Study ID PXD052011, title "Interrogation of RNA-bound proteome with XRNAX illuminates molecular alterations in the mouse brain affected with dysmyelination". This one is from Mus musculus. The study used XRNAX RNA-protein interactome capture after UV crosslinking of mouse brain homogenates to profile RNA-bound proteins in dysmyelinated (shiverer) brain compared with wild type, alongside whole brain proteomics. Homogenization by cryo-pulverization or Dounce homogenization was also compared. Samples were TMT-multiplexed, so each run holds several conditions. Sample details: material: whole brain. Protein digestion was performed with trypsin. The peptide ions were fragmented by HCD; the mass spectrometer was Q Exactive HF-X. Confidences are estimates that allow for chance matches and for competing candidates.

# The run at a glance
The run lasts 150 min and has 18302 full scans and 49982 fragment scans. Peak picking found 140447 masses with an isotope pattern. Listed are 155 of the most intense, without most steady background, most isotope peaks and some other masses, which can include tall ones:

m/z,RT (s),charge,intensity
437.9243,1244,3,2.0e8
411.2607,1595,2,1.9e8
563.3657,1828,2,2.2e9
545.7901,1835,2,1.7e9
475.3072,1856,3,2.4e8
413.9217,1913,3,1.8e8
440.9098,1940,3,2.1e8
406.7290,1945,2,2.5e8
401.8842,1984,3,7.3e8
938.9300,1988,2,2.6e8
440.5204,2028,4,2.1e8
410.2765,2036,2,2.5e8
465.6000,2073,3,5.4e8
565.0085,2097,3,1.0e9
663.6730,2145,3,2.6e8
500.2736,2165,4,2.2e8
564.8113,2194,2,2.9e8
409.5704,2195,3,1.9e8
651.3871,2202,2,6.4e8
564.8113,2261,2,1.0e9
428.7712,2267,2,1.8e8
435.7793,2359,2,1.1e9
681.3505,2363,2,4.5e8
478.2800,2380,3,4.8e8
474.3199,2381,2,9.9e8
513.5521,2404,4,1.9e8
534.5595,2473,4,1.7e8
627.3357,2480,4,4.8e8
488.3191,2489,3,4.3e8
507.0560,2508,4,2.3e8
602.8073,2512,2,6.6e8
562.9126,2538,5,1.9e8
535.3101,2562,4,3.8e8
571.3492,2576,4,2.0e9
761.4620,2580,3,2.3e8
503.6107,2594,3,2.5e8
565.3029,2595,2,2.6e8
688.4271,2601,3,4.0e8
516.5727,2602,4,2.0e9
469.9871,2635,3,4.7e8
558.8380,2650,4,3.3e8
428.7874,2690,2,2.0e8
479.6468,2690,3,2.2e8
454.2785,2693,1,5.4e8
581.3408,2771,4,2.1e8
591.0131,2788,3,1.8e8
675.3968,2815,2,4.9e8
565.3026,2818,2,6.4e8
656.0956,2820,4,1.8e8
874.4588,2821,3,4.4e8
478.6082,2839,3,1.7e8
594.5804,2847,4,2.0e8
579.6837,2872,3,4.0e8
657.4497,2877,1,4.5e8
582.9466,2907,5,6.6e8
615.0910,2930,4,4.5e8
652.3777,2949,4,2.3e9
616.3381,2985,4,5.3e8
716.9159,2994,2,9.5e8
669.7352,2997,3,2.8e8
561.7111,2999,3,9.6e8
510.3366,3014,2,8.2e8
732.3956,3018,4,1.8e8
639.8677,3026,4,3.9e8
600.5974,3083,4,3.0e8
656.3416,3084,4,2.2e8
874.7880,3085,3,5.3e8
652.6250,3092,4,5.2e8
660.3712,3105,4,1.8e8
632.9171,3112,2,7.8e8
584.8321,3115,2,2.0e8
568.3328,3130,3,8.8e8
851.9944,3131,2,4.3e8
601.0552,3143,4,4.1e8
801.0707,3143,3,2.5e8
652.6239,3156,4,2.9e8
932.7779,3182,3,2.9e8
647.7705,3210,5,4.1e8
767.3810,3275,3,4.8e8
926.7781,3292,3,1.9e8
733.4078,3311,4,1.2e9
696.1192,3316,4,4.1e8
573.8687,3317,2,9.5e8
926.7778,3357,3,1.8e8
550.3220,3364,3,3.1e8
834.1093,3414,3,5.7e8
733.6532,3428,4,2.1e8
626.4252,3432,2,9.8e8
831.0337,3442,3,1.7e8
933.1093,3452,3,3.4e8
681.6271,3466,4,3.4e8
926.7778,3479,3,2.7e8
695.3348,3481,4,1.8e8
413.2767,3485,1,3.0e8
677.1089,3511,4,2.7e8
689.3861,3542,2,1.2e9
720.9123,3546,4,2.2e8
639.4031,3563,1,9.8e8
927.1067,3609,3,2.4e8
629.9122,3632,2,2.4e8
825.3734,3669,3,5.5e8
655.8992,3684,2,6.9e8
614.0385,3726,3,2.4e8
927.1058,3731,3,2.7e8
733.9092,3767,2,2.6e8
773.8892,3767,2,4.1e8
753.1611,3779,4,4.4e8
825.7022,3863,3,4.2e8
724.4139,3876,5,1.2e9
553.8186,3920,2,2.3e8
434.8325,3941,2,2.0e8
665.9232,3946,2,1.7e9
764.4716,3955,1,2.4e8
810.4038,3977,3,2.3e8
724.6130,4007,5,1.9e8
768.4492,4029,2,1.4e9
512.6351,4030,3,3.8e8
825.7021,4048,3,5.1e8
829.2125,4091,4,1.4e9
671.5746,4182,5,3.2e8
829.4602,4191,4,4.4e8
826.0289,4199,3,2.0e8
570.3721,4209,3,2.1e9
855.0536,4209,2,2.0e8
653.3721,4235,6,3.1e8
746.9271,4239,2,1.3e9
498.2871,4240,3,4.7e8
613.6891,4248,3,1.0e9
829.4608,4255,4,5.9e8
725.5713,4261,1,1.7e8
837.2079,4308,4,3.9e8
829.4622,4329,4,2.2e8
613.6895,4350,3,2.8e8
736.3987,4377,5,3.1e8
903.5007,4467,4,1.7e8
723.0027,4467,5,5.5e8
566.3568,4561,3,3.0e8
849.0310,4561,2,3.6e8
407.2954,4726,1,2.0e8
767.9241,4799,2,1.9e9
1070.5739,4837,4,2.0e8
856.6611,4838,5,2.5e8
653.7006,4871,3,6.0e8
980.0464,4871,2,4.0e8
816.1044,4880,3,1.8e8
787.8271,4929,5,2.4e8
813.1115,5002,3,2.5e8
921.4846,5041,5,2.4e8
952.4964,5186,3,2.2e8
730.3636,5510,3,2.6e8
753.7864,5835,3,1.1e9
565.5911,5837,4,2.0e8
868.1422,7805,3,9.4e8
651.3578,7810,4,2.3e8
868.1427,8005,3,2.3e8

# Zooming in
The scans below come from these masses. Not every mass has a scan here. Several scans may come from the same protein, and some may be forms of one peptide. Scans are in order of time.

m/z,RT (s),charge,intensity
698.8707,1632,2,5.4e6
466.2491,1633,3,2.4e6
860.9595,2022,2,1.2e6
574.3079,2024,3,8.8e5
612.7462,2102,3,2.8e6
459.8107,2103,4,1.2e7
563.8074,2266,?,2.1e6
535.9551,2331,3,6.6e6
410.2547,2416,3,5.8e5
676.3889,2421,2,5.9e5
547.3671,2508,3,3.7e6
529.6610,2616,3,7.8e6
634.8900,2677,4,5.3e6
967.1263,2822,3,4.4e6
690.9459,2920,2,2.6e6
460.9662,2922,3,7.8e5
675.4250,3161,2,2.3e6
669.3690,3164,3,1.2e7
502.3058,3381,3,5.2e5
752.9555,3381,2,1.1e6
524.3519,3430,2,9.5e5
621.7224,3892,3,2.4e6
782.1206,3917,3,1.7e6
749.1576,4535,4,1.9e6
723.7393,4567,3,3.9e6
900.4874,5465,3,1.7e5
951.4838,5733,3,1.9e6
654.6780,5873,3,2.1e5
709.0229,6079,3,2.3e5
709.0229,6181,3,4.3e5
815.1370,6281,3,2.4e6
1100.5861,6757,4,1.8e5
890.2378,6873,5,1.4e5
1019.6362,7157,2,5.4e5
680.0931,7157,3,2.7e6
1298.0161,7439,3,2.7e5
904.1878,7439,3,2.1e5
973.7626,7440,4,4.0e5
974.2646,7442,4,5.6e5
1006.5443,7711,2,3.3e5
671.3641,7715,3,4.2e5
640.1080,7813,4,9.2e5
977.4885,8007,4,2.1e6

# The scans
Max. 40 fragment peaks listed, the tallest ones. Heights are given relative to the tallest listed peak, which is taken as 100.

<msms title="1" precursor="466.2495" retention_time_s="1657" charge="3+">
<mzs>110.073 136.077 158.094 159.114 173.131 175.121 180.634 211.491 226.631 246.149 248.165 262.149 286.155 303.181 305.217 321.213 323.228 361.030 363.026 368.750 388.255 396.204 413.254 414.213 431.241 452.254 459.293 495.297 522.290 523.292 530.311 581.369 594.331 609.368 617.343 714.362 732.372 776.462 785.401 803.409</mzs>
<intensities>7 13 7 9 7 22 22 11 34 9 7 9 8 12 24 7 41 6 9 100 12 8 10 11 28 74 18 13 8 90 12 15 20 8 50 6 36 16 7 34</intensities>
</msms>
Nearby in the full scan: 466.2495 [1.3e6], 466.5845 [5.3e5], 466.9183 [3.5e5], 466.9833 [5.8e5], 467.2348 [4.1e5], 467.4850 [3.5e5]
ID: [TMTpro]-M[Oxidation]AAADSVQQR (prob. 0.99)
Source protein: Serine/arginine repetitive matrix protein 1 (Srrm1, Q52KI8)
Ion assignments: 175.121 y1 +R, 303.181 y2 +Q, 431.241 y3 +Q, 530.311 y4 +V, 617.343 y5 +S, 732.372 y6 +D, 803.409 y7 +A, 452.254 b1 +[TMTpro]-M[Oxidation], 523.292 b2 +A, 594.331 b3 +A, 158.094 y1-NH3, 286.155 y2-NH3, 414.213 y3-NH3, 714.362 y6-H2O, 785.401 y7-H2O, 459.293 b2-CH4SO, 495.297 a2, 305.217 tag ion

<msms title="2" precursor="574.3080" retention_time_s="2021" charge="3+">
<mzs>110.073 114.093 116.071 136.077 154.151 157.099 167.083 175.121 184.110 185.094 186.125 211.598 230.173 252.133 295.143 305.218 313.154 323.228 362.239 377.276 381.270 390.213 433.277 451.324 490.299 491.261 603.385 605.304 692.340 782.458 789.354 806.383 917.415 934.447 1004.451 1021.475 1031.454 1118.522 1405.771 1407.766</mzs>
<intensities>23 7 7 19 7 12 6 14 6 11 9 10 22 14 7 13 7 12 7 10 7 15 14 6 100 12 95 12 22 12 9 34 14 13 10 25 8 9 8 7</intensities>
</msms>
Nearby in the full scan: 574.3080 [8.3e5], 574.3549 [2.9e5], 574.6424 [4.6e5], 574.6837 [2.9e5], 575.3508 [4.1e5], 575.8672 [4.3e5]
ID: [TMTpro]-GAGLPSQNSNTGTGR (prob. 0.99)
Source protein: G patch domain-containing protein 8 (Gpatch8, A2A6A1)
Ion assignments: 175.121 y1 +R, 390.213 y4 +GTG, 491.261 y5 +T, 605.304 y6 +N, 692.340 y7 +S, 806.383 y8 +N, 934.447 y9 +Q, 1021.475 y10 +S, 1118.522 y11 +P, 362.239 b1 +[TMTpro]-G, 433.277 b2 +A, 490.299 b3 +G, 603.385 b4 +L, 789.354 y8-NH3, 917.415 y9-NH3, 1004.451 y10-NH3, 157.099 int. PS-CO, 167.083 int. PS-H2O, 185.094 int. PS, 295.143 int. PSQ-H2O, 313.154 int. PSQ, 305.218 tag ion

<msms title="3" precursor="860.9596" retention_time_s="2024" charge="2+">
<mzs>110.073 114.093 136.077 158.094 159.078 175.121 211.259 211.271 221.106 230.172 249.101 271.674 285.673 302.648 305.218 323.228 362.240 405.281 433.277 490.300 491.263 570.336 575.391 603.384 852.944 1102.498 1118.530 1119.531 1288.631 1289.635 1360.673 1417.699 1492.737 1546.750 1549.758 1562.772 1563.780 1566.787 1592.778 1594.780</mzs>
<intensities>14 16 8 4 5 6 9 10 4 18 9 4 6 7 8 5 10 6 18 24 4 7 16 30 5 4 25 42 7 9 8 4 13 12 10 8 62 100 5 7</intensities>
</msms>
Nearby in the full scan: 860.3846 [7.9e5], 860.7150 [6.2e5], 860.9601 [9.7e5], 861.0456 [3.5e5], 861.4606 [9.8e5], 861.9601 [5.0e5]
The same neutral mass as scan 2, at another charge and at about the same time. The peaks in common include that scan's b1, b2, b3, b4, y1, y5 and y11.
ID: [TMTpro]-GAGLPSQNSNTGTGR (prob. 0.90)
Source protein: G patch domain-containing protein 8 (Gpatch8, A2A6A1)
Ion assignments: 175.121 y1 +R, 491.263 y5, 1118.530 y11, 1288.631 y13 +GL, 362.240 b1 +[TMTpro]-G, 433.277 b2 +A, 490.300 b3 +G, 603.384 b4 +L, 158.094 y1-NH3, 405.281 a2, 575.391 a4, 305.218 tag ion, 1289.635 y13 isotope

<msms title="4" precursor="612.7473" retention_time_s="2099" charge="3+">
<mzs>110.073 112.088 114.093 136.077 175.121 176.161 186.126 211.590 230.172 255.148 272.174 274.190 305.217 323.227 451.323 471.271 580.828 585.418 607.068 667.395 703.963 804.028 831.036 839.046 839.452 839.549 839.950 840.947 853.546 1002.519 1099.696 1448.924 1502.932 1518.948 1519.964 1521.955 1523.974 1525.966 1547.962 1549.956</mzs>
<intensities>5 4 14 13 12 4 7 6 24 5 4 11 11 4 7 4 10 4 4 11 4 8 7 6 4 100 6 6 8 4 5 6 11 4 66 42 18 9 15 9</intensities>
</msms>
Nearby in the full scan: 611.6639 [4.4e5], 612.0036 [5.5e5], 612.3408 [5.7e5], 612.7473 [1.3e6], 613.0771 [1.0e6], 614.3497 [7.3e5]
ID: [TMTpro]-K[TMTpro]K[TMTpro]PVQAPR (prob. 0.90)
Source protein: Solute carrier family 12 member 5 (Slc12a5, Q91V14)
Ion assignments: 175.121 y1 +R, 272.174 y2 +P, 471.271 y4 +QA, 667.395 y6 +PV, 1099.696 y7 +K[TMTpro], 585.418 b2²⁺ +[TMTpro]-K[TMTpro]K[TMTpro], 255.148 y2-NH3, 607.068 prec-NH3³⁺, 112.088 Imm-R-NH3, 305.217 tag ion

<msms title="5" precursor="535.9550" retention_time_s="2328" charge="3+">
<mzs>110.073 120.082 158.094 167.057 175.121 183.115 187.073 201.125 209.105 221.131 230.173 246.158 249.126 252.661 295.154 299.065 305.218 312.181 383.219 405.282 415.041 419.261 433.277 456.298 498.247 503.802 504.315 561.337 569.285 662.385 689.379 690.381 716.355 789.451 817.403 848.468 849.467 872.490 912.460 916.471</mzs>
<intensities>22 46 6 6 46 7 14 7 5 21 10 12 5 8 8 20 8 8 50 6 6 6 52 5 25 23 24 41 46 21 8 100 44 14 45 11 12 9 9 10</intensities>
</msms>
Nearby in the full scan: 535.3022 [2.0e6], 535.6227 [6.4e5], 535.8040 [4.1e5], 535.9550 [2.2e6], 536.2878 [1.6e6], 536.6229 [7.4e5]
ID: [TMTpro]-QAGEVTFADAHR (prob. 0.99)
Source protein: Serine/arginine-rich splicing factor 5 (Srsf5, O35326)
Ion assignments: 175.121 y1 +R, 312.181 y2 +H, 383.219 y3 +A, 498.247 y4 +D, 569.285 y5 +A, 716.355 y6 +F, 817.403 y7 +T, 916.471 y8 +V, 433.277 b1 +[TMTpro]-Q, 504.315 b2 +A, 561.337 b3 +G, 690.381 b4 +E, 789.451 b5 +V, 158.094 y1-NH3, 295.154 y2-NH3, 872.490 b6-H2O, 405.282 a1, 662.385 a4, 183.115 int. VT-H2O, 187.073 int. GE, 201.125 int. VT, 209.105 int. AH, 221.131 int. TF-CO, 249.126 int. TF, 110.073 Imm-H, 120.082 Imm-F, 305.218 tag ion

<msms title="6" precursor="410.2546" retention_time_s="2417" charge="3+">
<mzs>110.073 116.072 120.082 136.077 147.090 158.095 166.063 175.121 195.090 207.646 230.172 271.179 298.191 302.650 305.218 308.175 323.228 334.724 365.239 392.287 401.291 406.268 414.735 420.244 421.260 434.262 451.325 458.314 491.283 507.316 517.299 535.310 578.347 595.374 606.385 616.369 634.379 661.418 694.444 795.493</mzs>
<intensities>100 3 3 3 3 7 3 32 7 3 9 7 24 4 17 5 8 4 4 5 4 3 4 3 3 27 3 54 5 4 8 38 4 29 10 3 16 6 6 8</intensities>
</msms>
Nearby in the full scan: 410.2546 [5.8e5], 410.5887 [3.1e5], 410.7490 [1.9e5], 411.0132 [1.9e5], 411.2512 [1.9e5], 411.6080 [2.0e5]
ID: [TMTpro]-ETVHGLLR (prob. 0.99)
Source protein: Neural cell adhesion molecule L1-like protein (Chl1, P70232)
Ion assignments: 175.121 y1 +R, 401.291 y3 +LL, 458.314 y4 +G, 595.374 y5 +H, 298.191 y5²⁺, 694.444 y6 +V, 795.493 y7 +T, 434.262 b1 +[TMTpro]-E, 535.310 b2 +T, 634.379 b3 +V, 414.735 b5²⁺ +HG, 158.095 y1-NH3, 271.179 y2-NH3, 578.347 y5-NH3, 517.299 b2-H2O, 616.369 b3-H2O, 406.268 a1, 507.316 a2, 606.385 a3, 195.090 int. HG, 308.175 int. HGL, 421.260 int. HGLL, 110.073 Imm-H, 305.218 tag ion

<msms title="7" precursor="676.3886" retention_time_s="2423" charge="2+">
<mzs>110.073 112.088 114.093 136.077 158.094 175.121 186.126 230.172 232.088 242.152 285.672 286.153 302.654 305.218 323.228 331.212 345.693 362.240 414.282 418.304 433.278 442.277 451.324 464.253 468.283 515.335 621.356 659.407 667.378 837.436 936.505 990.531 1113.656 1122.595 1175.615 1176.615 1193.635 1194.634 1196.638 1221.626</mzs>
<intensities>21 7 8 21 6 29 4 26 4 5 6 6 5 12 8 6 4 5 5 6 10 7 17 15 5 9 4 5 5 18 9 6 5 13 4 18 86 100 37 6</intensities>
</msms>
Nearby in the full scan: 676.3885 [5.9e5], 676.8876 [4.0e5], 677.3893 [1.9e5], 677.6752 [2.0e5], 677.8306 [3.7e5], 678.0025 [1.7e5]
ID: [TMTpro]-GSTASQ[Deamidated]VLQR (prob. 0.98)
Source protein: Solute carrier family 25 member 3 (Slc25a3, Q8VEM8)
Ion assignments: 175.121 y1 +R, 515.335 y4 +VLQ, 990.531 y9, 362.240 b1 +[TMTpro]-G, 621.356 b4 +STA, 837.436 b6 +SQ[Deamidated], 936.505 b7 +V, 158.094 y1-NH3, 286.153 y2-NH3, 667.378 prec-H2O²⁺, 112.088 Imm-R-NH3, 305.218 tag ion

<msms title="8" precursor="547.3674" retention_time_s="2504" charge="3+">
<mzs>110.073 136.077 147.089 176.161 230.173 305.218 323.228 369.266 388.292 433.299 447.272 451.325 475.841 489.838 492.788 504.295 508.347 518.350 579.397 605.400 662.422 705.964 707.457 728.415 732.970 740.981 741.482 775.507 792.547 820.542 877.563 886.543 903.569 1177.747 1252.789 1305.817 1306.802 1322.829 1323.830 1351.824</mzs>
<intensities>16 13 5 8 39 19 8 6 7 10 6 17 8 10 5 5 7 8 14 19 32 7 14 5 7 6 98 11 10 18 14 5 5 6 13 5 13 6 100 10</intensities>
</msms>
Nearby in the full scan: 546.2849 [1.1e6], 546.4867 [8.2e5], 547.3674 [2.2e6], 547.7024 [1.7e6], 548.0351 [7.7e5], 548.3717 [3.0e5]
ID: [TMTpro]-K[TMTpro]QLGPGK[TMTpro] (prob. 0.99)
Source protein: Excitatory amino acid transporter 2 (Slc1a2, P43006)
Ion assignments: 451.325 y1 +K[TMTpro], 508.347 y2 +G, 605.400 y3 +P, 662.422 y4 +G, 775.507 y5 +L, 903.569 y6 +Q, 369.266 b1²⁺ +[TMTpro]-K[TMTpro], 433.299 b2²⁺ +Q, 489.838 b3²⁺ +L, 518.350 b4²⁺ +G, 886.543 y6-NH3, 820.542 prec²⁺, 305.218 tag ion

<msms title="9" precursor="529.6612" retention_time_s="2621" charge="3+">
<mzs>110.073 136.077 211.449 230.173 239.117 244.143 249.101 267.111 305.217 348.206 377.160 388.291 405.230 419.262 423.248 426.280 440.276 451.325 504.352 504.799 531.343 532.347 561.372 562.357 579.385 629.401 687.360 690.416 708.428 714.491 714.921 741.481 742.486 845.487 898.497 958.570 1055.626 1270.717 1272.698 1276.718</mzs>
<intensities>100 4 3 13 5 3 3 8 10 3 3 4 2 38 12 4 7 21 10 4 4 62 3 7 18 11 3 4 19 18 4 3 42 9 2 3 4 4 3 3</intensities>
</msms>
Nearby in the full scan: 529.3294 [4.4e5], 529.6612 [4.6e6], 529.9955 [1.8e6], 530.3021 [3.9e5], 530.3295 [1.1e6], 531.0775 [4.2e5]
ID: [TMTpro]-NLPLHEQK[TMTpro] (prob. 0.99)
Source protein: Microtubule-actin cross-linking factor 1, isoforms 1/2/3/4 (Macf1, Q9QXZ0)
Ion assignments: 451.325 y1 +K[TMTpro], 579.385 y2 +Q, 708.428 y3 +E, 845.487 y4 +H, 423.248 y4²⁺, 958.570 y5 +L, 1055.626 y6 +P, 419.262 b1 +[TMTpro]-N, 532.347 b2 +L, 629.401 b3 +P, 742.486 b4 +L, 440.276 b5²⁺ +H, 504.799 b6²⁺ +E, 561.372 y2-H2O, 562.357 y2-NH3, 690.416 y3-H2O, 504.352 a2, 714.491 a4, 239.117 int. HE-CO, 249.101 int. HE-H2O, 267.111 int. HE, 348.206 int. PLH, 110.073 Imm-H, 305.217 tag ion

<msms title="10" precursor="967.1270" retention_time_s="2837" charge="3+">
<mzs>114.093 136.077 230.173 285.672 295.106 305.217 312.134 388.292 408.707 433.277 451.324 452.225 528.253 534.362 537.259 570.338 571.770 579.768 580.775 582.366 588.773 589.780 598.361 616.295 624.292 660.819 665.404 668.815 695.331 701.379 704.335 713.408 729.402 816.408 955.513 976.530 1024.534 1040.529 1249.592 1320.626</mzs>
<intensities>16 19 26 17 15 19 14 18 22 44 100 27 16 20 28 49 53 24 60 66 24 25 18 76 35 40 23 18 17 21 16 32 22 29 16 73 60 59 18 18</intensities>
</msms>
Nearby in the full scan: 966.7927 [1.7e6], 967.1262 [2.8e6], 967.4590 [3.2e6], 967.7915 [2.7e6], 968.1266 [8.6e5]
ID: unassigned

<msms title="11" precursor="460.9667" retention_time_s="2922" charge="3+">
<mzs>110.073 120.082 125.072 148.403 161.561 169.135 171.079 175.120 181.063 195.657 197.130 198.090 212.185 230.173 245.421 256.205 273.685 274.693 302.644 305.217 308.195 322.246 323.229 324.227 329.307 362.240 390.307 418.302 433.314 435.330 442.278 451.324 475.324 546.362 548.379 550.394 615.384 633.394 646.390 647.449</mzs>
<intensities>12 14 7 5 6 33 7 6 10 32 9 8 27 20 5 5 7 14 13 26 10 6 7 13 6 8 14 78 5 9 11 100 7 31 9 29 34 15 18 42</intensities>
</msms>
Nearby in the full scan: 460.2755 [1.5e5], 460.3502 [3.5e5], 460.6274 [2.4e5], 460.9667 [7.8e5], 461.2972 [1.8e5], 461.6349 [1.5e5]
ID: [TMTpro]-IQSTPVK[TMTpro] (prob. 0.85)
Source protein: Ras-related protein Rab-1A (Rab1a, P62821)
Ion assignments: 451.324 y1 +K[TMTpro], 550.394 y2 +V, 647.449 y3 +P, 324.227 y3²⁺, 418.302 b1 +[TMTpro]-I, 546.362 b2 +Q, 633.394 b3 +S, 433.314 y1-H2O, 615.384 b3-H2O, 390.307 a1, 169.135 int. PV-CO, 197.130 int. PV, 305.217 tag ion

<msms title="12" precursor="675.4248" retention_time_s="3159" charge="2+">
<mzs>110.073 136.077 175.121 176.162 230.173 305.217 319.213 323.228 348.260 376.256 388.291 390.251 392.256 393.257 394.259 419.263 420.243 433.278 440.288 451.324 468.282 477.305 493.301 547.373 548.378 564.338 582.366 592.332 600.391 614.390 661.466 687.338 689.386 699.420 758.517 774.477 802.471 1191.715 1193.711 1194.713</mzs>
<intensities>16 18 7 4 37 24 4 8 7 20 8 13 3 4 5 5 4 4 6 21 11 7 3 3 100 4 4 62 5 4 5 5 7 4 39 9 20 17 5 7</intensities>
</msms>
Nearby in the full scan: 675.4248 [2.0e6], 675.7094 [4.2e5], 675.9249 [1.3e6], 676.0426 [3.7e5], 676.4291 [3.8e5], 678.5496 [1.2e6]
ID: [TMTpro]-EASPLPK[TMTpro] (prob. 0.80); [TMTpro]-AESPLPK[TMTpro] (prob. 0.05)
Source protein: Zinc finger protein 532 (Znf532, Q6NXK2), if the peptide is right
Ion assignments under the best match: 451.324 y1 +K[TMTpro], 548.378 y2 +P, 661.466 y3 +L, 758.517 y4 +P, 592.332 b3 +[TMTpro]-EAS, 689.386 b4 +P, 802.471 b5 +L, 477.305 a2, 564.338 a3, 774.477 a5, 305.217 tag ion

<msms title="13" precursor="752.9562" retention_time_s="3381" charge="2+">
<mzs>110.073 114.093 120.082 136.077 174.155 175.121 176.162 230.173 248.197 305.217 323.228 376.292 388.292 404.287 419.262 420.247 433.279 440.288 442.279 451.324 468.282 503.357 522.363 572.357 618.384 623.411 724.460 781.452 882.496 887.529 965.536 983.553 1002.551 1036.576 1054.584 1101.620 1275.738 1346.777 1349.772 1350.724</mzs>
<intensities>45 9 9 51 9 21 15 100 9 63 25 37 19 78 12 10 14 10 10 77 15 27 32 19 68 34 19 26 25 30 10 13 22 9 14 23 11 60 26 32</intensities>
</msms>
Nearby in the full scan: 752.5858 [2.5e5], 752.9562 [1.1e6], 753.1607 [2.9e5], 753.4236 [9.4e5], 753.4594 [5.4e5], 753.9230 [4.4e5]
ID: [TMTpro]-VVDYTTAK[TMTpro] (prob. 0.99)
Source protein: Ras-related protein Rab-1A (Rab1a, P62821)
Ion assignments: 451.324 y1 +K[TMTpro], 522.363 y2 +A, 623.411 y3 +T, 724.460 y4 +T, 887.529 y5 +Y, 1002.551 y6 +D, 1101.620 y7 +V, 404.287 b1 +[TMTpro]-V, 503.357 b2 +V, 618.384 b3 +D, 781.452 b4 +Y, 882.496 b5 +T, 983.553 b6 +T, 1054.584 b7 +A, 965.536 b6-H2O, 1036.576 b7-H2O, 376.292 a1, 136.077 Imm-Y, 305.217 tag ion

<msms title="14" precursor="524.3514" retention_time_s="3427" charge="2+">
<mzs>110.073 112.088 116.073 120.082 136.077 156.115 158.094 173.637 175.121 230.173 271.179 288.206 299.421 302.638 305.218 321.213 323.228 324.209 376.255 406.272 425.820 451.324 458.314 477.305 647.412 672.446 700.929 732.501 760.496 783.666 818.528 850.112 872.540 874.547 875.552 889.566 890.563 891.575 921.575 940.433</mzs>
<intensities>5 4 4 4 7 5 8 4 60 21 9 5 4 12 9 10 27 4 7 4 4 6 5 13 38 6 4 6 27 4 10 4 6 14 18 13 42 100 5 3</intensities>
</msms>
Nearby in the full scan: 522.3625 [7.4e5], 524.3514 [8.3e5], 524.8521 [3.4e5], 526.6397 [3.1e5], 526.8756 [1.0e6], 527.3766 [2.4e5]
ID: [TMTpro]-ATIGLIR (prob. 0.90)
Source protein: Junction plakoglobin (Jup, Q02257) (or a close relative)
Ion assignments: 175.121 y1 +R, 288.206 y2 +I, 458.314 y4 +GL, 672.446 y6 +TI, 376.255 b1 +[TMTpro]-A, 477.305 b2 +T, 647.412 b4 +IG, 760.496 b5 +L, 158.094 y1-NH3, 271.179 y2-NH3, 732.501 a5, 112.088 Imm-R-NH3, 305.218 tag ion

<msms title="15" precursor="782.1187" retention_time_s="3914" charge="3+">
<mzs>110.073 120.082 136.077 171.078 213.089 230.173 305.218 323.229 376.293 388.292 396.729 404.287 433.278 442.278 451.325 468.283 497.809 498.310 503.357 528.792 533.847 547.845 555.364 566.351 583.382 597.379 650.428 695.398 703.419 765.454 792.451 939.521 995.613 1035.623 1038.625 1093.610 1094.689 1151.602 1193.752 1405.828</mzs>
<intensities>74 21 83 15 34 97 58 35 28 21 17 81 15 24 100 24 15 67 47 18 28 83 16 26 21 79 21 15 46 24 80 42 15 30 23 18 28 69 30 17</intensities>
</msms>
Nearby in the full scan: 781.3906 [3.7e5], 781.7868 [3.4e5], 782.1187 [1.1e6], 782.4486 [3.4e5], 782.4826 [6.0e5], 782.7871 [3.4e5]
ID: [TMTpro]-EK[TMTpro]EVVPDFPEDK[TMTpro] (prob. 0.99)
Source protein: Microtubule-associated protein 1A (Map1a, Q9QYR6)
Ion assignments: 451.325 y1 +K[TMTpro], 566.351 y2 +D, 695.398 y3 +E, 792.451 y4 +P, 396.729 y4²⁺, 939.521 y5 +F, 1151.602 y7 +PD, 995.613 b3 +[TMTpro]-EK[TMTpro]E, 498.310 b3²⁺, 1094.689 b4 +V, 547.845 b4²⁺, 1193.752 b5 +V, 597.379 b5²⁺, 1405.828 b7 +PD, 703.419 b7²⁺, 213.089 int. PD, 120.082 Imm-F, 305.218 tag ion

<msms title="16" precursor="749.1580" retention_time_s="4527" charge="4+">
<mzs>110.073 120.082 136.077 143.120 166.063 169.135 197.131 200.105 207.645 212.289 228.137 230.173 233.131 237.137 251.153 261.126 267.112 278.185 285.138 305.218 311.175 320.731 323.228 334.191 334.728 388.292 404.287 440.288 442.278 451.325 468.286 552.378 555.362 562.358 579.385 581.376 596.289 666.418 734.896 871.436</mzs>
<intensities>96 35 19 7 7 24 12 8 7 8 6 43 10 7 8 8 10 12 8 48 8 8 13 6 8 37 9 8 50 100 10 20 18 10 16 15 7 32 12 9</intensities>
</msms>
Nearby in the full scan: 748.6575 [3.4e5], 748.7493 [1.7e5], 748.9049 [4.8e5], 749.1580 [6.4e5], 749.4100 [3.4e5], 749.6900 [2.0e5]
ID: no reliable match

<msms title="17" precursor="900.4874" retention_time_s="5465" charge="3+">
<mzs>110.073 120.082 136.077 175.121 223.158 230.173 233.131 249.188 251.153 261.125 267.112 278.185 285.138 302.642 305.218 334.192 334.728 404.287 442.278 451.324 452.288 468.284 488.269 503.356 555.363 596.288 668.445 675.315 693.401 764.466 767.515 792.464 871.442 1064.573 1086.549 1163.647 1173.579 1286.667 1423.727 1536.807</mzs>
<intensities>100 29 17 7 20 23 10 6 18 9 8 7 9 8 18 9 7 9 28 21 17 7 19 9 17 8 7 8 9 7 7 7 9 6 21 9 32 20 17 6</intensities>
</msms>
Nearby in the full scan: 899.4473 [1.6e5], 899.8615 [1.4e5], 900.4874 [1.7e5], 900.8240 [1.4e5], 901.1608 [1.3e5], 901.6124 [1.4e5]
ID: [TMTpro]-FPGSVNSAVLHLSPYVNYQFR (prob. 0.99)
Source protein: Neurofascin (Nfasc, Q810U3)
Ion assignments: 175.121 y1 +R, 1086.549 y8, 1173.579 y9 +S, 1286.667 y10 +L, 1423.727 y11 +H, 1536.807 y12 +L, 452.288 b1 +[TMTpro]-F, 693.401 b4 +PGS, 792.464 b5 +V, 1064.573 b8 +NSA, 1163.647 b9 +V, 596.288 y4-NH3, 764.466 a5, 223.158 int. LH-CO, 233.131 int. PY-CO, 251.153 int. LH, 261.125 int. PY, 110.073 Imm-H, 120.082 Imm-F, 136.077 Imm-Y, 305.218 tag ion

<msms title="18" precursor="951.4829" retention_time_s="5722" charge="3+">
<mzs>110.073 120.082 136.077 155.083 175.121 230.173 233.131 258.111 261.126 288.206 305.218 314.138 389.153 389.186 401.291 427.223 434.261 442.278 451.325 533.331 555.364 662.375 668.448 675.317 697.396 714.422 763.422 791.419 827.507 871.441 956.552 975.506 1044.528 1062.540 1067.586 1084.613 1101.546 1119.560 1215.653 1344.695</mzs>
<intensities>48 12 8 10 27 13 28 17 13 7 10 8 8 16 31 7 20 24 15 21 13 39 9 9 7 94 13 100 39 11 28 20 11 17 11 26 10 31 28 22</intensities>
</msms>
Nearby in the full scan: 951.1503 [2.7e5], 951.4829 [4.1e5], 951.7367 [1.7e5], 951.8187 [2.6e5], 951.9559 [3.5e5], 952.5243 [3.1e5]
ID: [TMTpro]-EVEEPSSGPYQEMQELPTDLLR with an M+1 precursor (prob. 0.98)
Source protein: Retrotransposon-like protein 1 (Rtl1, Q7M732)
Ion assignments: 175.121 y1 +R, 288.206 y2 +L, 401.291 y3 +L, 714.422 y6 +PTD, 827.507 y7 +L, 956.552 y8 +E, 1084.613 y9 +Q, 1215.653 y10 +M, 1344.695 y11 +E, 434.261 b1 +[TMTpro]-E, 533.331 b2 +V, 662.375 b3 +E, 791.419 b4 +E, 975.506 b6 +PS, 1062.540 b7 +S, 1119.560 b8 +G, 697.396 y6-NH3, 1067.586 y9-NH3, 1044.528 b7-H2O, 1101.546 b8-H2O, 763.422 a4, 155.083 int. GP, 233.131 int. PY-CO, 258.111 int. QE, 261.126 int. PY, 314.138 int. EPS, 389.153 int. QEM, 389.186 int. PYQ, 427.223 int. LPTD, 136.077 Imm-Y, 305.218 tag ion

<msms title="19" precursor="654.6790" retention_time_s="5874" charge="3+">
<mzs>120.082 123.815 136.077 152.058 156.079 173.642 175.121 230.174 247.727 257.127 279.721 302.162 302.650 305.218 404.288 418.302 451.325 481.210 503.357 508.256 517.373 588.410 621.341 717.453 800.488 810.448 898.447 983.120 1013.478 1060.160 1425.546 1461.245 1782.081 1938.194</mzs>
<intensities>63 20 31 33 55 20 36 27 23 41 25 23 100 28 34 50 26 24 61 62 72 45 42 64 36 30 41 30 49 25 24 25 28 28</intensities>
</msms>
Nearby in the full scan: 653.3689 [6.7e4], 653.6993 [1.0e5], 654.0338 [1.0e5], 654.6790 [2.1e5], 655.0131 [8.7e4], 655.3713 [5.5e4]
ID: [TMTpro]-IVAETMDNYLFGER (prob. 0.99)
Source protein: MKI67 FHA domain-interacting nucleolar phosphoprotein (Nifk, Q91VE6)
Ion assignments: 175.121 y1 +R, 508.256 y4 +FGE, 621.341 y5 +L, 898.447 y7 +NY, 1013.478 y8 +D, 418.302 b1 +[TMTpro]-I, 517.373 b2 +V, 588.410 b3 +A, 717.453 b4 +E, 800.488 b5-H2O, 120.082 Imm-F, 136.077 Imm-Y, 305.218 tag ion

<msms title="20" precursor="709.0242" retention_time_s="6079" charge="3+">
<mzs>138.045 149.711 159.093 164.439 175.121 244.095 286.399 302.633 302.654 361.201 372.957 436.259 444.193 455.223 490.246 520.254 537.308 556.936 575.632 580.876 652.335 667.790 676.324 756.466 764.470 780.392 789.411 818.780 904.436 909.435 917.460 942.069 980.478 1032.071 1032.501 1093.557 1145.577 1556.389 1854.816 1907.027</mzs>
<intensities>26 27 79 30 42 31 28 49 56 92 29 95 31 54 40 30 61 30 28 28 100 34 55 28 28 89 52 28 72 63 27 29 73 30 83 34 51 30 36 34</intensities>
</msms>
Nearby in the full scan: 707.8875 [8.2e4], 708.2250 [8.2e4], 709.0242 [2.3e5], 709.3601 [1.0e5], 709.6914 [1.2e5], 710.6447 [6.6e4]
ID: [TMTpro]-MTDQEAIQDLWQ[Deamidated]WR (prob. 0.99)
Source protein: Nucleophosmin (Npm1, Q61937)
Ion assignments: 175.121 y1 +R, 361.201 y2 +W, 490.246 y3 +Q[Deamidated], 676.324 y4 +W, 789.411 y5 +L, 904.436 y6 +D, 1032.501 y7 +Q, 1145.577 y8 +I, 436.259 b1 +[TMTpro]-M, 537.308 b2 +T, 652.335 b3 +D, 780.392 b4 +Q, 909.435 b5 +E, 980.478 b6 +A, 1093.557 b7 +I, 244.095 int. DQ, 159.093 Imm-W

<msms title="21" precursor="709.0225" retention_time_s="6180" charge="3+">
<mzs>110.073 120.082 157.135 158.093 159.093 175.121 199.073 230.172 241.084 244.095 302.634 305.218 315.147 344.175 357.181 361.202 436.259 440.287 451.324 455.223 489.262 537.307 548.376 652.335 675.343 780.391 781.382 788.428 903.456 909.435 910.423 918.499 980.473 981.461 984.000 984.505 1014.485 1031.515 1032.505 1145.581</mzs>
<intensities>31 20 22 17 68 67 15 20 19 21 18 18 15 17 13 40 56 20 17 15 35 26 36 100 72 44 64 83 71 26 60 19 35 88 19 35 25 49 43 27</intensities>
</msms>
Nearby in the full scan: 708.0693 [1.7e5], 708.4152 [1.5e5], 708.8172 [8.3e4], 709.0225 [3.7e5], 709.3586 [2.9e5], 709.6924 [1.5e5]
Same precursor as scan 20, but 2 min later. A modification may sit on another residue here, which would move the fragments between the two sites. Recurring here: scan 20's b3, b4, b5, b6, y1, y2, y7 and y8.
ID: [TMTpro]-MTDQEAIQ[Deamidated]DLWQWR (prob. 0.55); [TMTpro]-MTDQ[Deamidated]EAIQDLWQWR (prob. 0.35)
Source protein: Nucleophosmin (Npm1, Q61937)
Ion assignments under the best match: 175.121 y1 +R, 361.202 y2 +W, 489.262 y3 +Q, 675.343 y4 +W, 788.428 y5 +L, 903.456 y6 +D, 1032.505 y7 +Q[Deamidated], 1145.581 y8 +I, 436.259 b1 +[TMTpro]-M, 537.307 b2 +T, 652.335 b3 +D, 780.391 b4 +Q, 909.435 b5 +E, 980.473 b6 +A, 158.093 y1-NH3, 344.175 y2-NH3, 1014.485 y7-H2O, 244.095 int. DQ, 315.147 int. WQ, 159.093 Imm-W, 305.218 tag ion

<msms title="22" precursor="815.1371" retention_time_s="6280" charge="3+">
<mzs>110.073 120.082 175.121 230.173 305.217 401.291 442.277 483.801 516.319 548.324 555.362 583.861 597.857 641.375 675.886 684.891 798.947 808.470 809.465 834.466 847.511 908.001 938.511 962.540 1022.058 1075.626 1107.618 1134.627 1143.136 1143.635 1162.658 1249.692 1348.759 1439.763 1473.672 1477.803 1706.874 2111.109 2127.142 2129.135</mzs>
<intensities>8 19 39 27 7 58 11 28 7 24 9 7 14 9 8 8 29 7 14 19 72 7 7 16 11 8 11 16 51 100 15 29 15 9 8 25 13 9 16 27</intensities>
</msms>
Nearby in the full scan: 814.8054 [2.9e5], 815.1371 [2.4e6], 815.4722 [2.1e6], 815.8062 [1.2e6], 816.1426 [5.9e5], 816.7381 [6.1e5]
ID: [TMTpro]-K[TMTpro]NDEVSSLDAFLDLIR (prob. 0.99)
Source protein: Excitatory amino acid transporter 2 (Slc1a2, P43006)
Ion assignments: 175.121 y1 +R, 401.291 y3 +LI, 516.319 y4 +D, 847.511 y7 +AFL, 962.540 y8 +D, 1075.626 y9 +L, 1162.658 y10 +S, 1249.692 y11 +S, 1348.759 y12 +V, 1477.803 y13 +E, 1706.874 y15 +ND, 483.801 b3²⁺ +[TMTpro]-K[TMTpro]ND, 548.324 b4²⁺ +E, 597.857 b5²⁺ +V, 641.375 b6²⁺ +S, 684.891 b7²⁺ +S, 798.947 b9²⁺ +LD, 834.466 b10²⁺ +A, 908.001 b11²⁺ +F, 1022.058 b13²⁺ +LD, 675.886 b7-H2O²⁺, 809.465 prec-NH3³⁺, 120.082 Imm-F, 305.217 tag ion

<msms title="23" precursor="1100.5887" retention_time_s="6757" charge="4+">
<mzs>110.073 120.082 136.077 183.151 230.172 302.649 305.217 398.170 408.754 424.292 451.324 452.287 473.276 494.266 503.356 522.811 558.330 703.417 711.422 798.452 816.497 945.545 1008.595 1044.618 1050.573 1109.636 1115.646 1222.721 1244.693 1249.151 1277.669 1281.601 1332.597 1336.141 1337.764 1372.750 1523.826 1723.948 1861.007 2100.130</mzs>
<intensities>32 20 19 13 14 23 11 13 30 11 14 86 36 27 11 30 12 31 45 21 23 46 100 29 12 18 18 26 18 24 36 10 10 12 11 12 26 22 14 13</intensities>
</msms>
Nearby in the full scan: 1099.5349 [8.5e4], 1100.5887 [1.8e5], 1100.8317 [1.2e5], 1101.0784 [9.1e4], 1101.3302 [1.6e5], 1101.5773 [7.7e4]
ID: [TMTpro]-FPPGLEVAEQSSGELGPGNEPAAHSLWDLTPLSPAPLASR (prob. 0.90)
Source protein: Microtubule-associated protein 1A (Map1a, Q9QYR6)
Ion assignments: 711.422 y7, 798.452 y8 +S, 1008.595 y10 +PL, 1109.636 y11 +T, 1222.721 y12 +L, 1337.764 y13 +D, 1523.826 y14 +W, 1723.948 y16 +SL, 1861.007 y17 +H, 2100.130 y20 +PAA, 1050.573 y20²⁺, 1249.151 y24²⁺, 1277.669 y25²⁺ +G, 452.287 b1 +[TMTpro]-F, 703.417 b4 +PPG, 816.497 b5 +L, 945.545 b6 +E, 1044.618 b7 +V, 1115.646 b8 +A, 1244.693 b9 +E, 1372.750 b10 +Q, 424.292 a1, 398.170 int. PGNE, 494.266 int. PPGLE, 110.073 Imm-H, 120.082 Imm-F, 305.217 tag ion

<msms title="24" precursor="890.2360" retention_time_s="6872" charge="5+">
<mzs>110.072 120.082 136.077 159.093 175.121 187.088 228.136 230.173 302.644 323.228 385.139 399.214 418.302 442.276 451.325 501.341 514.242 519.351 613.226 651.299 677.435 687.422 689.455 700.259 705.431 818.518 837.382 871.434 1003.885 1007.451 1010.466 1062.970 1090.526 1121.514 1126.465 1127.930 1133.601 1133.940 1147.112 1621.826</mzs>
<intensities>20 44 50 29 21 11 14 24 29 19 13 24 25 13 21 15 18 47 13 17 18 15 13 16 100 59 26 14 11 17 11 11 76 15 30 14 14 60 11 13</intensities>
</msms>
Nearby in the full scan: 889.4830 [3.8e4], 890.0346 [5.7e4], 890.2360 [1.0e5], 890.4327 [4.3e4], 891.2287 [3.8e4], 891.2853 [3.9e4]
ID: [TMTpro]-LTWIPGDDNNSPITDYVVQFEEDQFQPGVWHDHSR with an M+1 precursor (prob. 0.45); [TMTpro]-LTWIPGDDNNSPITDYVVQ[Deamidated]FEEDQFQPGVWHDHSR (prob. 0.15); [TMTpro]-LTWIPGDDNN[Deamidated]SPITDYVVQFEEDQFQPGVWHDHSR (prob. 0.10); [TMTpro]-LTWIPGDDN[Deamidated]NSPITDYVVQFEEDQFQPGVWHDHSR (prob. 0.10)
Source protein: Neurofascin (Nfasc, Q810U3)
Ion assignments under the best match: 175.121 y1 +R, 399.214 y3 +HS, 514.242 y4 +D, 651.299 y5 +H, 837.382 y6 +W, 1090.526 y9 +PGV, 1007.451 y16²⁺, 418.302 b1 +[TMTpro]-L, 519.351 b2 +T, 705.431 b3 +W, 818.518 b4 +I, 1062.970 y17-NH3²⁺, 501.341 b2-H2O, 687.422 b3-H2O, 677.435 a3, 228.136 int. VQ, 385.139 int. PGDD, 613.226 int. PGDDNN, 110.072 Imm-H, 120.082 Imm-F, 136.077 Imm-Y, 159.093 Imm-W

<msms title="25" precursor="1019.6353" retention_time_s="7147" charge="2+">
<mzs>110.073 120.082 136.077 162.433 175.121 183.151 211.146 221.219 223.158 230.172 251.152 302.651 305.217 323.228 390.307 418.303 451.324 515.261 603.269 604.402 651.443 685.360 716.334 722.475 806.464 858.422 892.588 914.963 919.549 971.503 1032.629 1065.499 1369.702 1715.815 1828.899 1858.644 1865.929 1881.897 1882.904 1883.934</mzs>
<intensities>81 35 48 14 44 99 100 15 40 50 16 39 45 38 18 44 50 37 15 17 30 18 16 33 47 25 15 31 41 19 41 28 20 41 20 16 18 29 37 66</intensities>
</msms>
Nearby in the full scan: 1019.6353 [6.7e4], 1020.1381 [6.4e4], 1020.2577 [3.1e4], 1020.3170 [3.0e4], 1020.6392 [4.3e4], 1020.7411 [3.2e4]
ID: [TMTpro]-ISVSDLINGIASLK[TMTpro] (prob. 0.99)
Source protein: Leukocyte surface antigen CD47 (Cd47, Q61735)
Ion assignments: 451.324 y1 +K[TMTpro], 651.443 y3 +SL, 722.475 y4 +A, 892.588 y6 +GI, 418.303 b1 +[TMTpro]-I, 604.402 b3 +SV, 806.464 b5 +SD, 919.549 b6 +L, 1032.629 b7 +I, 390.307 a1, 305.217 tag ion

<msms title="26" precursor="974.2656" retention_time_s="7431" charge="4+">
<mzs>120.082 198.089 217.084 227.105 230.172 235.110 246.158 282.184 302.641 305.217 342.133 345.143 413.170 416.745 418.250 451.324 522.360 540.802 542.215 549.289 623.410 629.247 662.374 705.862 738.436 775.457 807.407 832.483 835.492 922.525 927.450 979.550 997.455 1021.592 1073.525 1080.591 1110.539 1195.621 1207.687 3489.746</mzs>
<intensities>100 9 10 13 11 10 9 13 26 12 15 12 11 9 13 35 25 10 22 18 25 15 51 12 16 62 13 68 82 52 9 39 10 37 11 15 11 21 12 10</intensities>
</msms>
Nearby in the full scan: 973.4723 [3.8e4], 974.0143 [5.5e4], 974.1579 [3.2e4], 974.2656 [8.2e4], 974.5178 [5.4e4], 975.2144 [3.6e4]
ID: [TMTpro]-DELLGFTDQSFSPEDAESLSVLSVVSPDTAK[TMTpro] with an M+2 precursor (prob. 0.99)
Source protein: Microtubule-associated protein 1A (Map1a, Q9QYR6)
Ion assignments: 451.324 y1 +K[TMTpro], 522.360 y2 +A, 623.410 y3 +T, 738.436 y4 +D, 835.492 y5 +P, 418.250 y5²⁺, 922.525 y6 +S, 1021.592 y7 +V, 1207.687 y9 +SV, 549.289 b2 +[TMTpro]-DE, 662.374 b3 +L, 775.457 b4 +L, 832.483 b5 +G, 979.550 b6 +F, 1080.591 b7 +T, 1195.621 b8 +D, 217.084 int. TD, 227.105 int. PE, 235.110 int. SF, 342.133 int. PED, 345.143 int. TDQ, 413.170 int. PEDA, 542.215 int. PEDAE, 629.247 int. PEDAES, 120.082 Imm-F, 305.217 tag ion

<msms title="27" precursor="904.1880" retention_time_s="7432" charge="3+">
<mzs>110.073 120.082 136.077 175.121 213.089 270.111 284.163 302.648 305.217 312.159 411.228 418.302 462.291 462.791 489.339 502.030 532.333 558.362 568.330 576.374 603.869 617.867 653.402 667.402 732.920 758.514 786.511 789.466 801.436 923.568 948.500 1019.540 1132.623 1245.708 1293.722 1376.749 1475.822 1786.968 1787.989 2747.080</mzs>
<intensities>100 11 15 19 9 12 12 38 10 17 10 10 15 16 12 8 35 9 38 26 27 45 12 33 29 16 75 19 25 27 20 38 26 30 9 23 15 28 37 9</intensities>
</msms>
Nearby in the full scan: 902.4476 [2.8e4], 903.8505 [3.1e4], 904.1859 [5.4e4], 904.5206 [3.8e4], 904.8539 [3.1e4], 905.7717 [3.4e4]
ID: [TMTpro]-LASPIHPDVVMLIAFPGDILMR with an M+1 precursor (prob. 0.99)
Source protein: Excitatory amino acid transporter 2 (Slc1a2, P43006)
Ion assignments: 175.121 y1 +R, 532.333 y4 +ILM, 801.436 y7 +PGD, 948.500 y8 +F, 1019.540 y9 +A, 1132.623 y10 +I, 1245.708 y11 +L, 1376.749 y12 +M, 1475.822 y13 +V, 1786.968 y16 +PDV, 418.302 b1 +[TMTpro]-L, 489.339 b2 +A, 576.374 b3 +S, 786.511 b5 +PI, 923.568 b6 +H, 462.291 b6²⁺, 568.330 b8²⁺ +PD, 617.867 b9²⁺ +V, 667.402 b10²⁺ +V, 732.920 b11²⁺ +M, 789.466 b12²⁺ +L, 558.362 b3-H2O, 758.514 a5, 213.089 int. PD, 270.111 int. PGD, 312.159 int. PDV, 411.228 int. PDVV, 110.073 Imm-H, 120.082 Imm-F, 305.217 tag ion, 462.791 b6²⁺ isotope

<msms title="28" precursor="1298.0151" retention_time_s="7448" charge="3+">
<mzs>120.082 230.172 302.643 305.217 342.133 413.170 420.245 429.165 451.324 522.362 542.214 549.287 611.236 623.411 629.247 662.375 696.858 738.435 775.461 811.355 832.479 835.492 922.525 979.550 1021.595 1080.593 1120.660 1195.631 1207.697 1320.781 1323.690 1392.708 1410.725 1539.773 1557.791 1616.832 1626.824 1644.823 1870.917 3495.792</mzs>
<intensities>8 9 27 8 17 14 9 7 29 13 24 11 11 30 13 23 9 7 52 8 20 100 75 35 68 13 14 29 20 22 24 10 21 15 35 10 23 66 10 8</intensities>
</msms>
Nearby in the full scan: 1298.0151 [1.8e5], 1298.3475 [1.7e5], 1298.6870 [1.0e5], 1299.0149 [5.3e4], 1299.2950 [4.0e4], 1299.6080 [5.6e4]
ID: [TMTpro]-DELLGFTDQSFSPEDAESLSVLSVVSPDTAK[TMTpro] (prob. 0.99)
Source protein: Microtubule-associated protein 1A (Map1a, Q9QYR6)
Ion assignments: 451.324 y1 +K[TMTpro], 522.362 y2 +A, 623.411 y3 +T, 738.435 y4 +D, 835.492 y5 +P, 922.525 y6 +S, 1021.595 y7 +V, 1120.660 y8 +V, 1207.697 y9 +S, 1320.781 y10 +L, 420.245 b1 +[TMTpro]-D, 549.287 b2 +E, 662.375 b3 +L, 775.461 b4 +L, 832.479 b5 +G, 979.550 b6 +F, 1080.593 b7 +T, 1195.631 b8 +D, 1323.690 b9 +Q, 1410.725 b10 +S, 1557.791 b11 +F, 1644.823 b12 +S, 1870.917 b14 +PE, 1392.708 b10-H2O, 1539.773 b11-H2O, 1626.824 b12-H2O, 1616.832 a12, 342.133 int. PED, 413.170 int. PEDA, 429.165 int. SPED, 542.214 int. PEDAE, 629.247 int. PEDAES, 120.082 Imm-F, 305.217 tag ion

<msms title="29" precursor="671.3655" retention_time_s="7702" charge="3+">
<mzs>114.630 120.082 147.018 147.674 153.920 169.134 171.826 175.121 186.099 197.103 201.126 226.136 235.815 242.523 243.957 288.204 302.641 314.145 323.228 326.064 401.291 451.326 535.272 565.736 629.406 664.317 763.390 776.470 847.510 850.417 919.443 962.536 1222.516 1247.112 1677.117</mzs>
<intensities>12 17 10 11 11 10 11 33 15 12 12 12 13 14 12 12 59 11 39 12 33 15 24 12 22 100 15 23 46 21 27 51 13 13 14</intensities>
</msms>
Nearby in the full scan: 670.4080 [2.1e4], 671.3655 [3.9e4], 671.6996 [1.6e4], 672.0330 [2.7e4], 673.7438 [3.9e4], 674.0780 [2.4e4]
Compared with scan 22, this peptide measures about 431.31 Da lighter. Recurring here: that scan's y1, y3, y7 and y8.
ID: [TMTpro]-N[Deamidated]DEVSSLDAFLDLIR (prob. 0.95)
Source protein: Excitatory amino acid transporter 2 (Slc1a2, P43006)
Ion assignments: 175.121 y1 +R, 288.204 y2 +I, 401.291 y3 +L, 629.406 y5 +LD, 776.470 y6 +F, 847.510 y7 +A, 962.536 y8 +D, 535.272 b2 +[TMTpro]-N[Deamidated]D, 664.317 b3 +E, 763.390 b4 +V, 850.417 b5 +S, 919.443 b6-H2O, 201.126 int. SL, 120.082 Imm-F

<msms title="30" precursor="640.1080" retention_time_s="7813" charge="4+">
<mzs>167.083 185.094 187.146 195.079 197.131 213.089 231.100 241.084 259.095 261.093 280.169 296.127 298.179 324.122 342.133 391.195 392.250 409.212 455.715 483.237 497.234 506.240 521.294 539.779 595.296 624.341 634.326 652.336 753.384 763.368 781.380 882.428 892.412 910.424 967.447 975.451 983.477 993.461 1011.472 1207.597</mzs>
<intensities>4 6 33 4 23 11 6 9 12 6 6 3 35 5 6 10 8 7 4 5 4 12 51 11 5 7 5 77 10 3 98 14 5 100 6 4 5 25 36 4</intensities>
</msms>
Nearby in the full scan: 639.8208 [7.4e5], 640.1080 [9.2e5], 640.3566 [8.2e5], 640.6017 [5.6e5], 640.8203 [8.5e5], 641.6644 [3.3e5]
ID: no peptide assigned

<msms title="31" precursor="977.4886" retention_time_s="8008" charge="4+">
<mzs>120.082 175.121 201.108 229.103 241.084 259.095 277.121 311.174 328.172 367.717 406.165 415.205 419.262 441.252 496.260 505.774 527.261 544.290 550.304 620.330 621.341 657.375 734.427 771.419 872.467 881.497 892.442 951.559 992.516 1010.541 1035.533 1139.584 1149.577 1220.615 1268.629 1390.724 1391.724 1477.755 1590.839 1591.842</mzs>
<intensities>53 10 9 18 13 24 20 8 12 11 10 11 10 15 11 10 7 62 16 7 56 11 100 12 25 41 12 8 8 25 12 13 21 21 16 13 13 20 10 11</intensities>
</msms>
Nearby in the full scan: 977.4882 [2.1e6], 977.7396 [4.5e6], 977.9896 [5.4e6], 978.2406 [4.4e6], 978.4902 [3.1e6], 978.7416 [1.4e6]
ID: [TMTpro]-NMALFEEEMDTSPMVSSLLSGLANYTNLPQGSR (prob. 0.99)
Source protein: Solute carrier family 12 member 5 (Slc12a5, Q91V14)
Ion assignments: 175.121 y1 +R, 544.290 y5, 657.375 y6 +L, 771.419 y7 +N, 872.467 y8 +T, 1035.533 y9 +Y, 1149.577 y10 +N, 1220.615 y11 +A, 1390.724 y13 +GL, 1477.755 y14 +S, 1590.839 y15 +L, 419.262 b1 +[TMTpro]-N, 550.304 b2 +M, 621.341 b3 +A, 734.427 b4 +L, 881.497 b5 +F, 1010.541 b6 +E, 1139.584 b7 +E, 1268.629 b8 +E, 527.261 y5-NH3, 201.108 int. PM-CO, 229.103 int. PM, 241.084 int. EE-H2O, 259.095 int. EE, 277.121 int. FE, 328.172 int. PMV, 406.165 int. FEE, 415.205 int. SPMV, 120.082 Imm-F, 1391.724 y13 isotope, 1591.842 y15 isotope

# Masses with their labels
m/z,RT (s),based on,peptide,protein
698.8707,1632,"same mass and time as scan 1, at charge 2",[TMTpro]-M[Oxidation]AAADSVQQR,Srrm1
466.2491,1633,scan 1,[TMTpro]-M[Oxidation]AAADSVQQR,Srrm1
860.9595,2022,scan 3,[TMTpro]-GAGLPSQNSNTGTGR,Gpatch8
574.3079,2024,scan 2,[TMTpro]-GAGLPSQNSNTGTGR,Gpatch8
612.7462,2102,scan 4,[TMTpro]-K[TMTpro]K[TMTpro]PVQAPR,Slc12a5
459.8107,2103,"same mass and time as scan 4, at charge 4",[TMTpro]-K[TMTpro]K[TMTpro]PVQAPR,Slc12a5
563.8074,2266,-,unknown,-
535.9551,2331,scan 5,[TMTpro]-QAGEVTFADAHR,Srsf5
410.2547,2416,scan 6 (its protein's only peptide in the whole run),[TMTpro]-ETVHGLLR,Chl1 (rests on one peptide)
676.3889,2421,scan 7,[TMTpro]-GSTASQ[Deamidated]VLQR,Slc25a3
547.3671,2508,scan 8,[TMTpro]-K[TMTpro]QLGPGK[TMTpro],Slc1a2
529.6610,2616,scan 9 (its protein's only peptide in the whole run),[TMTpro]-NLPLHEQK[TMTpro],Macf1 (rests on one peptide)
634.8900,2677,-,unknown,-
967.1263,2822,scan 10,unknown,-
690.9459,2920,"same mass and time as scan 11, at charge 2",[TMTpro]-IQSTPVK[TMTpro],Rab1a
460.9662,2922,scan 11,[TMTpro]-IQSTPVK[TMTpro],Rab1a
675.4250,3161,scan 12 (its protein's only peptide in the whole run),[TMTpro]-EASPLPK[TMTpro] (uncertain),"Znf532, if the peptide is right (rests on one peptide)"
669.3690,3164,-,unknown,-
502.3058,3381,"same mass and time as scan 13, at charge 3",[TMTpro]-VVDYTTAK[TMTpro],Rab1a
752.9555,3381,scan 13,[TMTpro]-VVDYTTAK[TMTpro],Rab1a
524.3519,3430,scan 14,[TMTpro]-ATIGLIR,Jup (or a close relative)
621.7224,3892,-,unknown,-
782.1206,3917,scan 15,[TMTpro]-EK[TMTpro]EVVPDFPEDK[TMTpro],Map1a
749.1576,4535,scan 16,unknown,-
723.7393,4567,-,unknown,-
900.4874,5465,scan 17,[TMTpro]-FPGSVNSAVLHLSPYVNYQFR,Nfasc
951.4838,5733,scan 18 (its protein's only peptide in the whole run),[TMTpro]-EVEEPSSGPYQEMQELPTDLLR with an M+1 precursor,Rtl1 (rests on one peptide)
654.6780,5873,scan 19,[TMTpro]-IVAETMDNYLFGER,Nifk
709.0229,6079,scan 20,[TMTpro]-MTDQEAIQDLWQ[Deamidated]WR,Npm1
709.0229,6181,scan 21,[TMTpro]-MTDQEAIQ[Deamidated]DLWQWR (site uncertain),Npm1
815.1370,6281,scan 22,[TMTpro]-K[TMTpro]NDEVSSLDAFLDLIR,Slc1a2
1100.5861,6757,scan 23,[TMTpro]-FPPGLEVAEQSSGELGPGNEPAAHSLWDLTPLSPAPLASR,Map1a
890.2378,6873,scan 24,[TMTpro]-LTWIPGDDNNSPITDYVVQFEEDQFQPGVWHDHSR with an M+1 precursor (uncertain),Nfasc
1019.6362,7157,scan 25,[TMTpro]-ISVSDLINGIASLK[TMTpro],Cd47
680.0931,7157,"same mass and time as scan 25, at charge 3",[TMTpro]-ISVSDLINGIASLK[TMTpro],Cd47
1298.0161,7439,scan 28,[TMTpro]-DELLGFTDQSFSPEDAESLSVLSVVSPDTAK[TMTpro],Map1a
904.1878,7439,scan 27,[TMTpro]-LASPIHPDVVMLIAFPGDILMR with an M+1 precursor,Slc1a2
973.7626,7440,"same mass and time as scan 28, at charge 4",[TMTpro]-DELLGFTDQSFSPEDAESLSVLSVVSPDTAK[TMTpro],Map1a
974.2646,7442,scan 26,[TMTpro]-DELLGFTDQSFSPEDAESLSVLSVVSPDTAK[TMTpro] with an M+2 precursor,Map1a
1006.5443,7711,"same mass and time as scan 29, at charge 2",[TMTpro]-N[Deamidated]DEVSSLDAFLDLIR,Slc1a2
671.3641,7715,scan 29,[TMTpro]-N[Deamidated]DEVSSLDAFLDLIR,Slc1a2
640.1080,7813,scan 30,unknown,-
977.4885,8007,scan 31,[TMTpro]-NMALFEEEMDTSPMVSSLLSGLANYTNLPQGSR,Slc12a5

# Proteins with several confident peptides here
- Scans 4 and 31: 2 peptides of Solute carrier family 12 member 5 (Slc12a5, Q91V14). These scans cover residues 67-99 and 112-119 of its 1138 residues.
- Scans 8, 22, 27 and 29: 4 peptides of Excitatory amino acid transporter 2 (Slc1a2, P43006). These scans cover residues 66-87 and 151-173 of its 572 residues.
- Scans 11 and 13: 2 peptides of Ras-related protein Rab-1A (Rab1a, P62821). These scans cover residues 133-140 and 192-198 of its 205 residues.
- Scans 15, 23, 26 and 28: 3 peptides of Microtubule-associated protein 1A (Map1a, Q9QYR6). These scans cover residues 591-602, 1122-1152 and 2249-2288 of its 2776 residues.
- Scans 17 and 24: 2 peptides of Neurofascin (Nfasc, Q810U3). These scans cover residues 646-701 of its 1240 residues.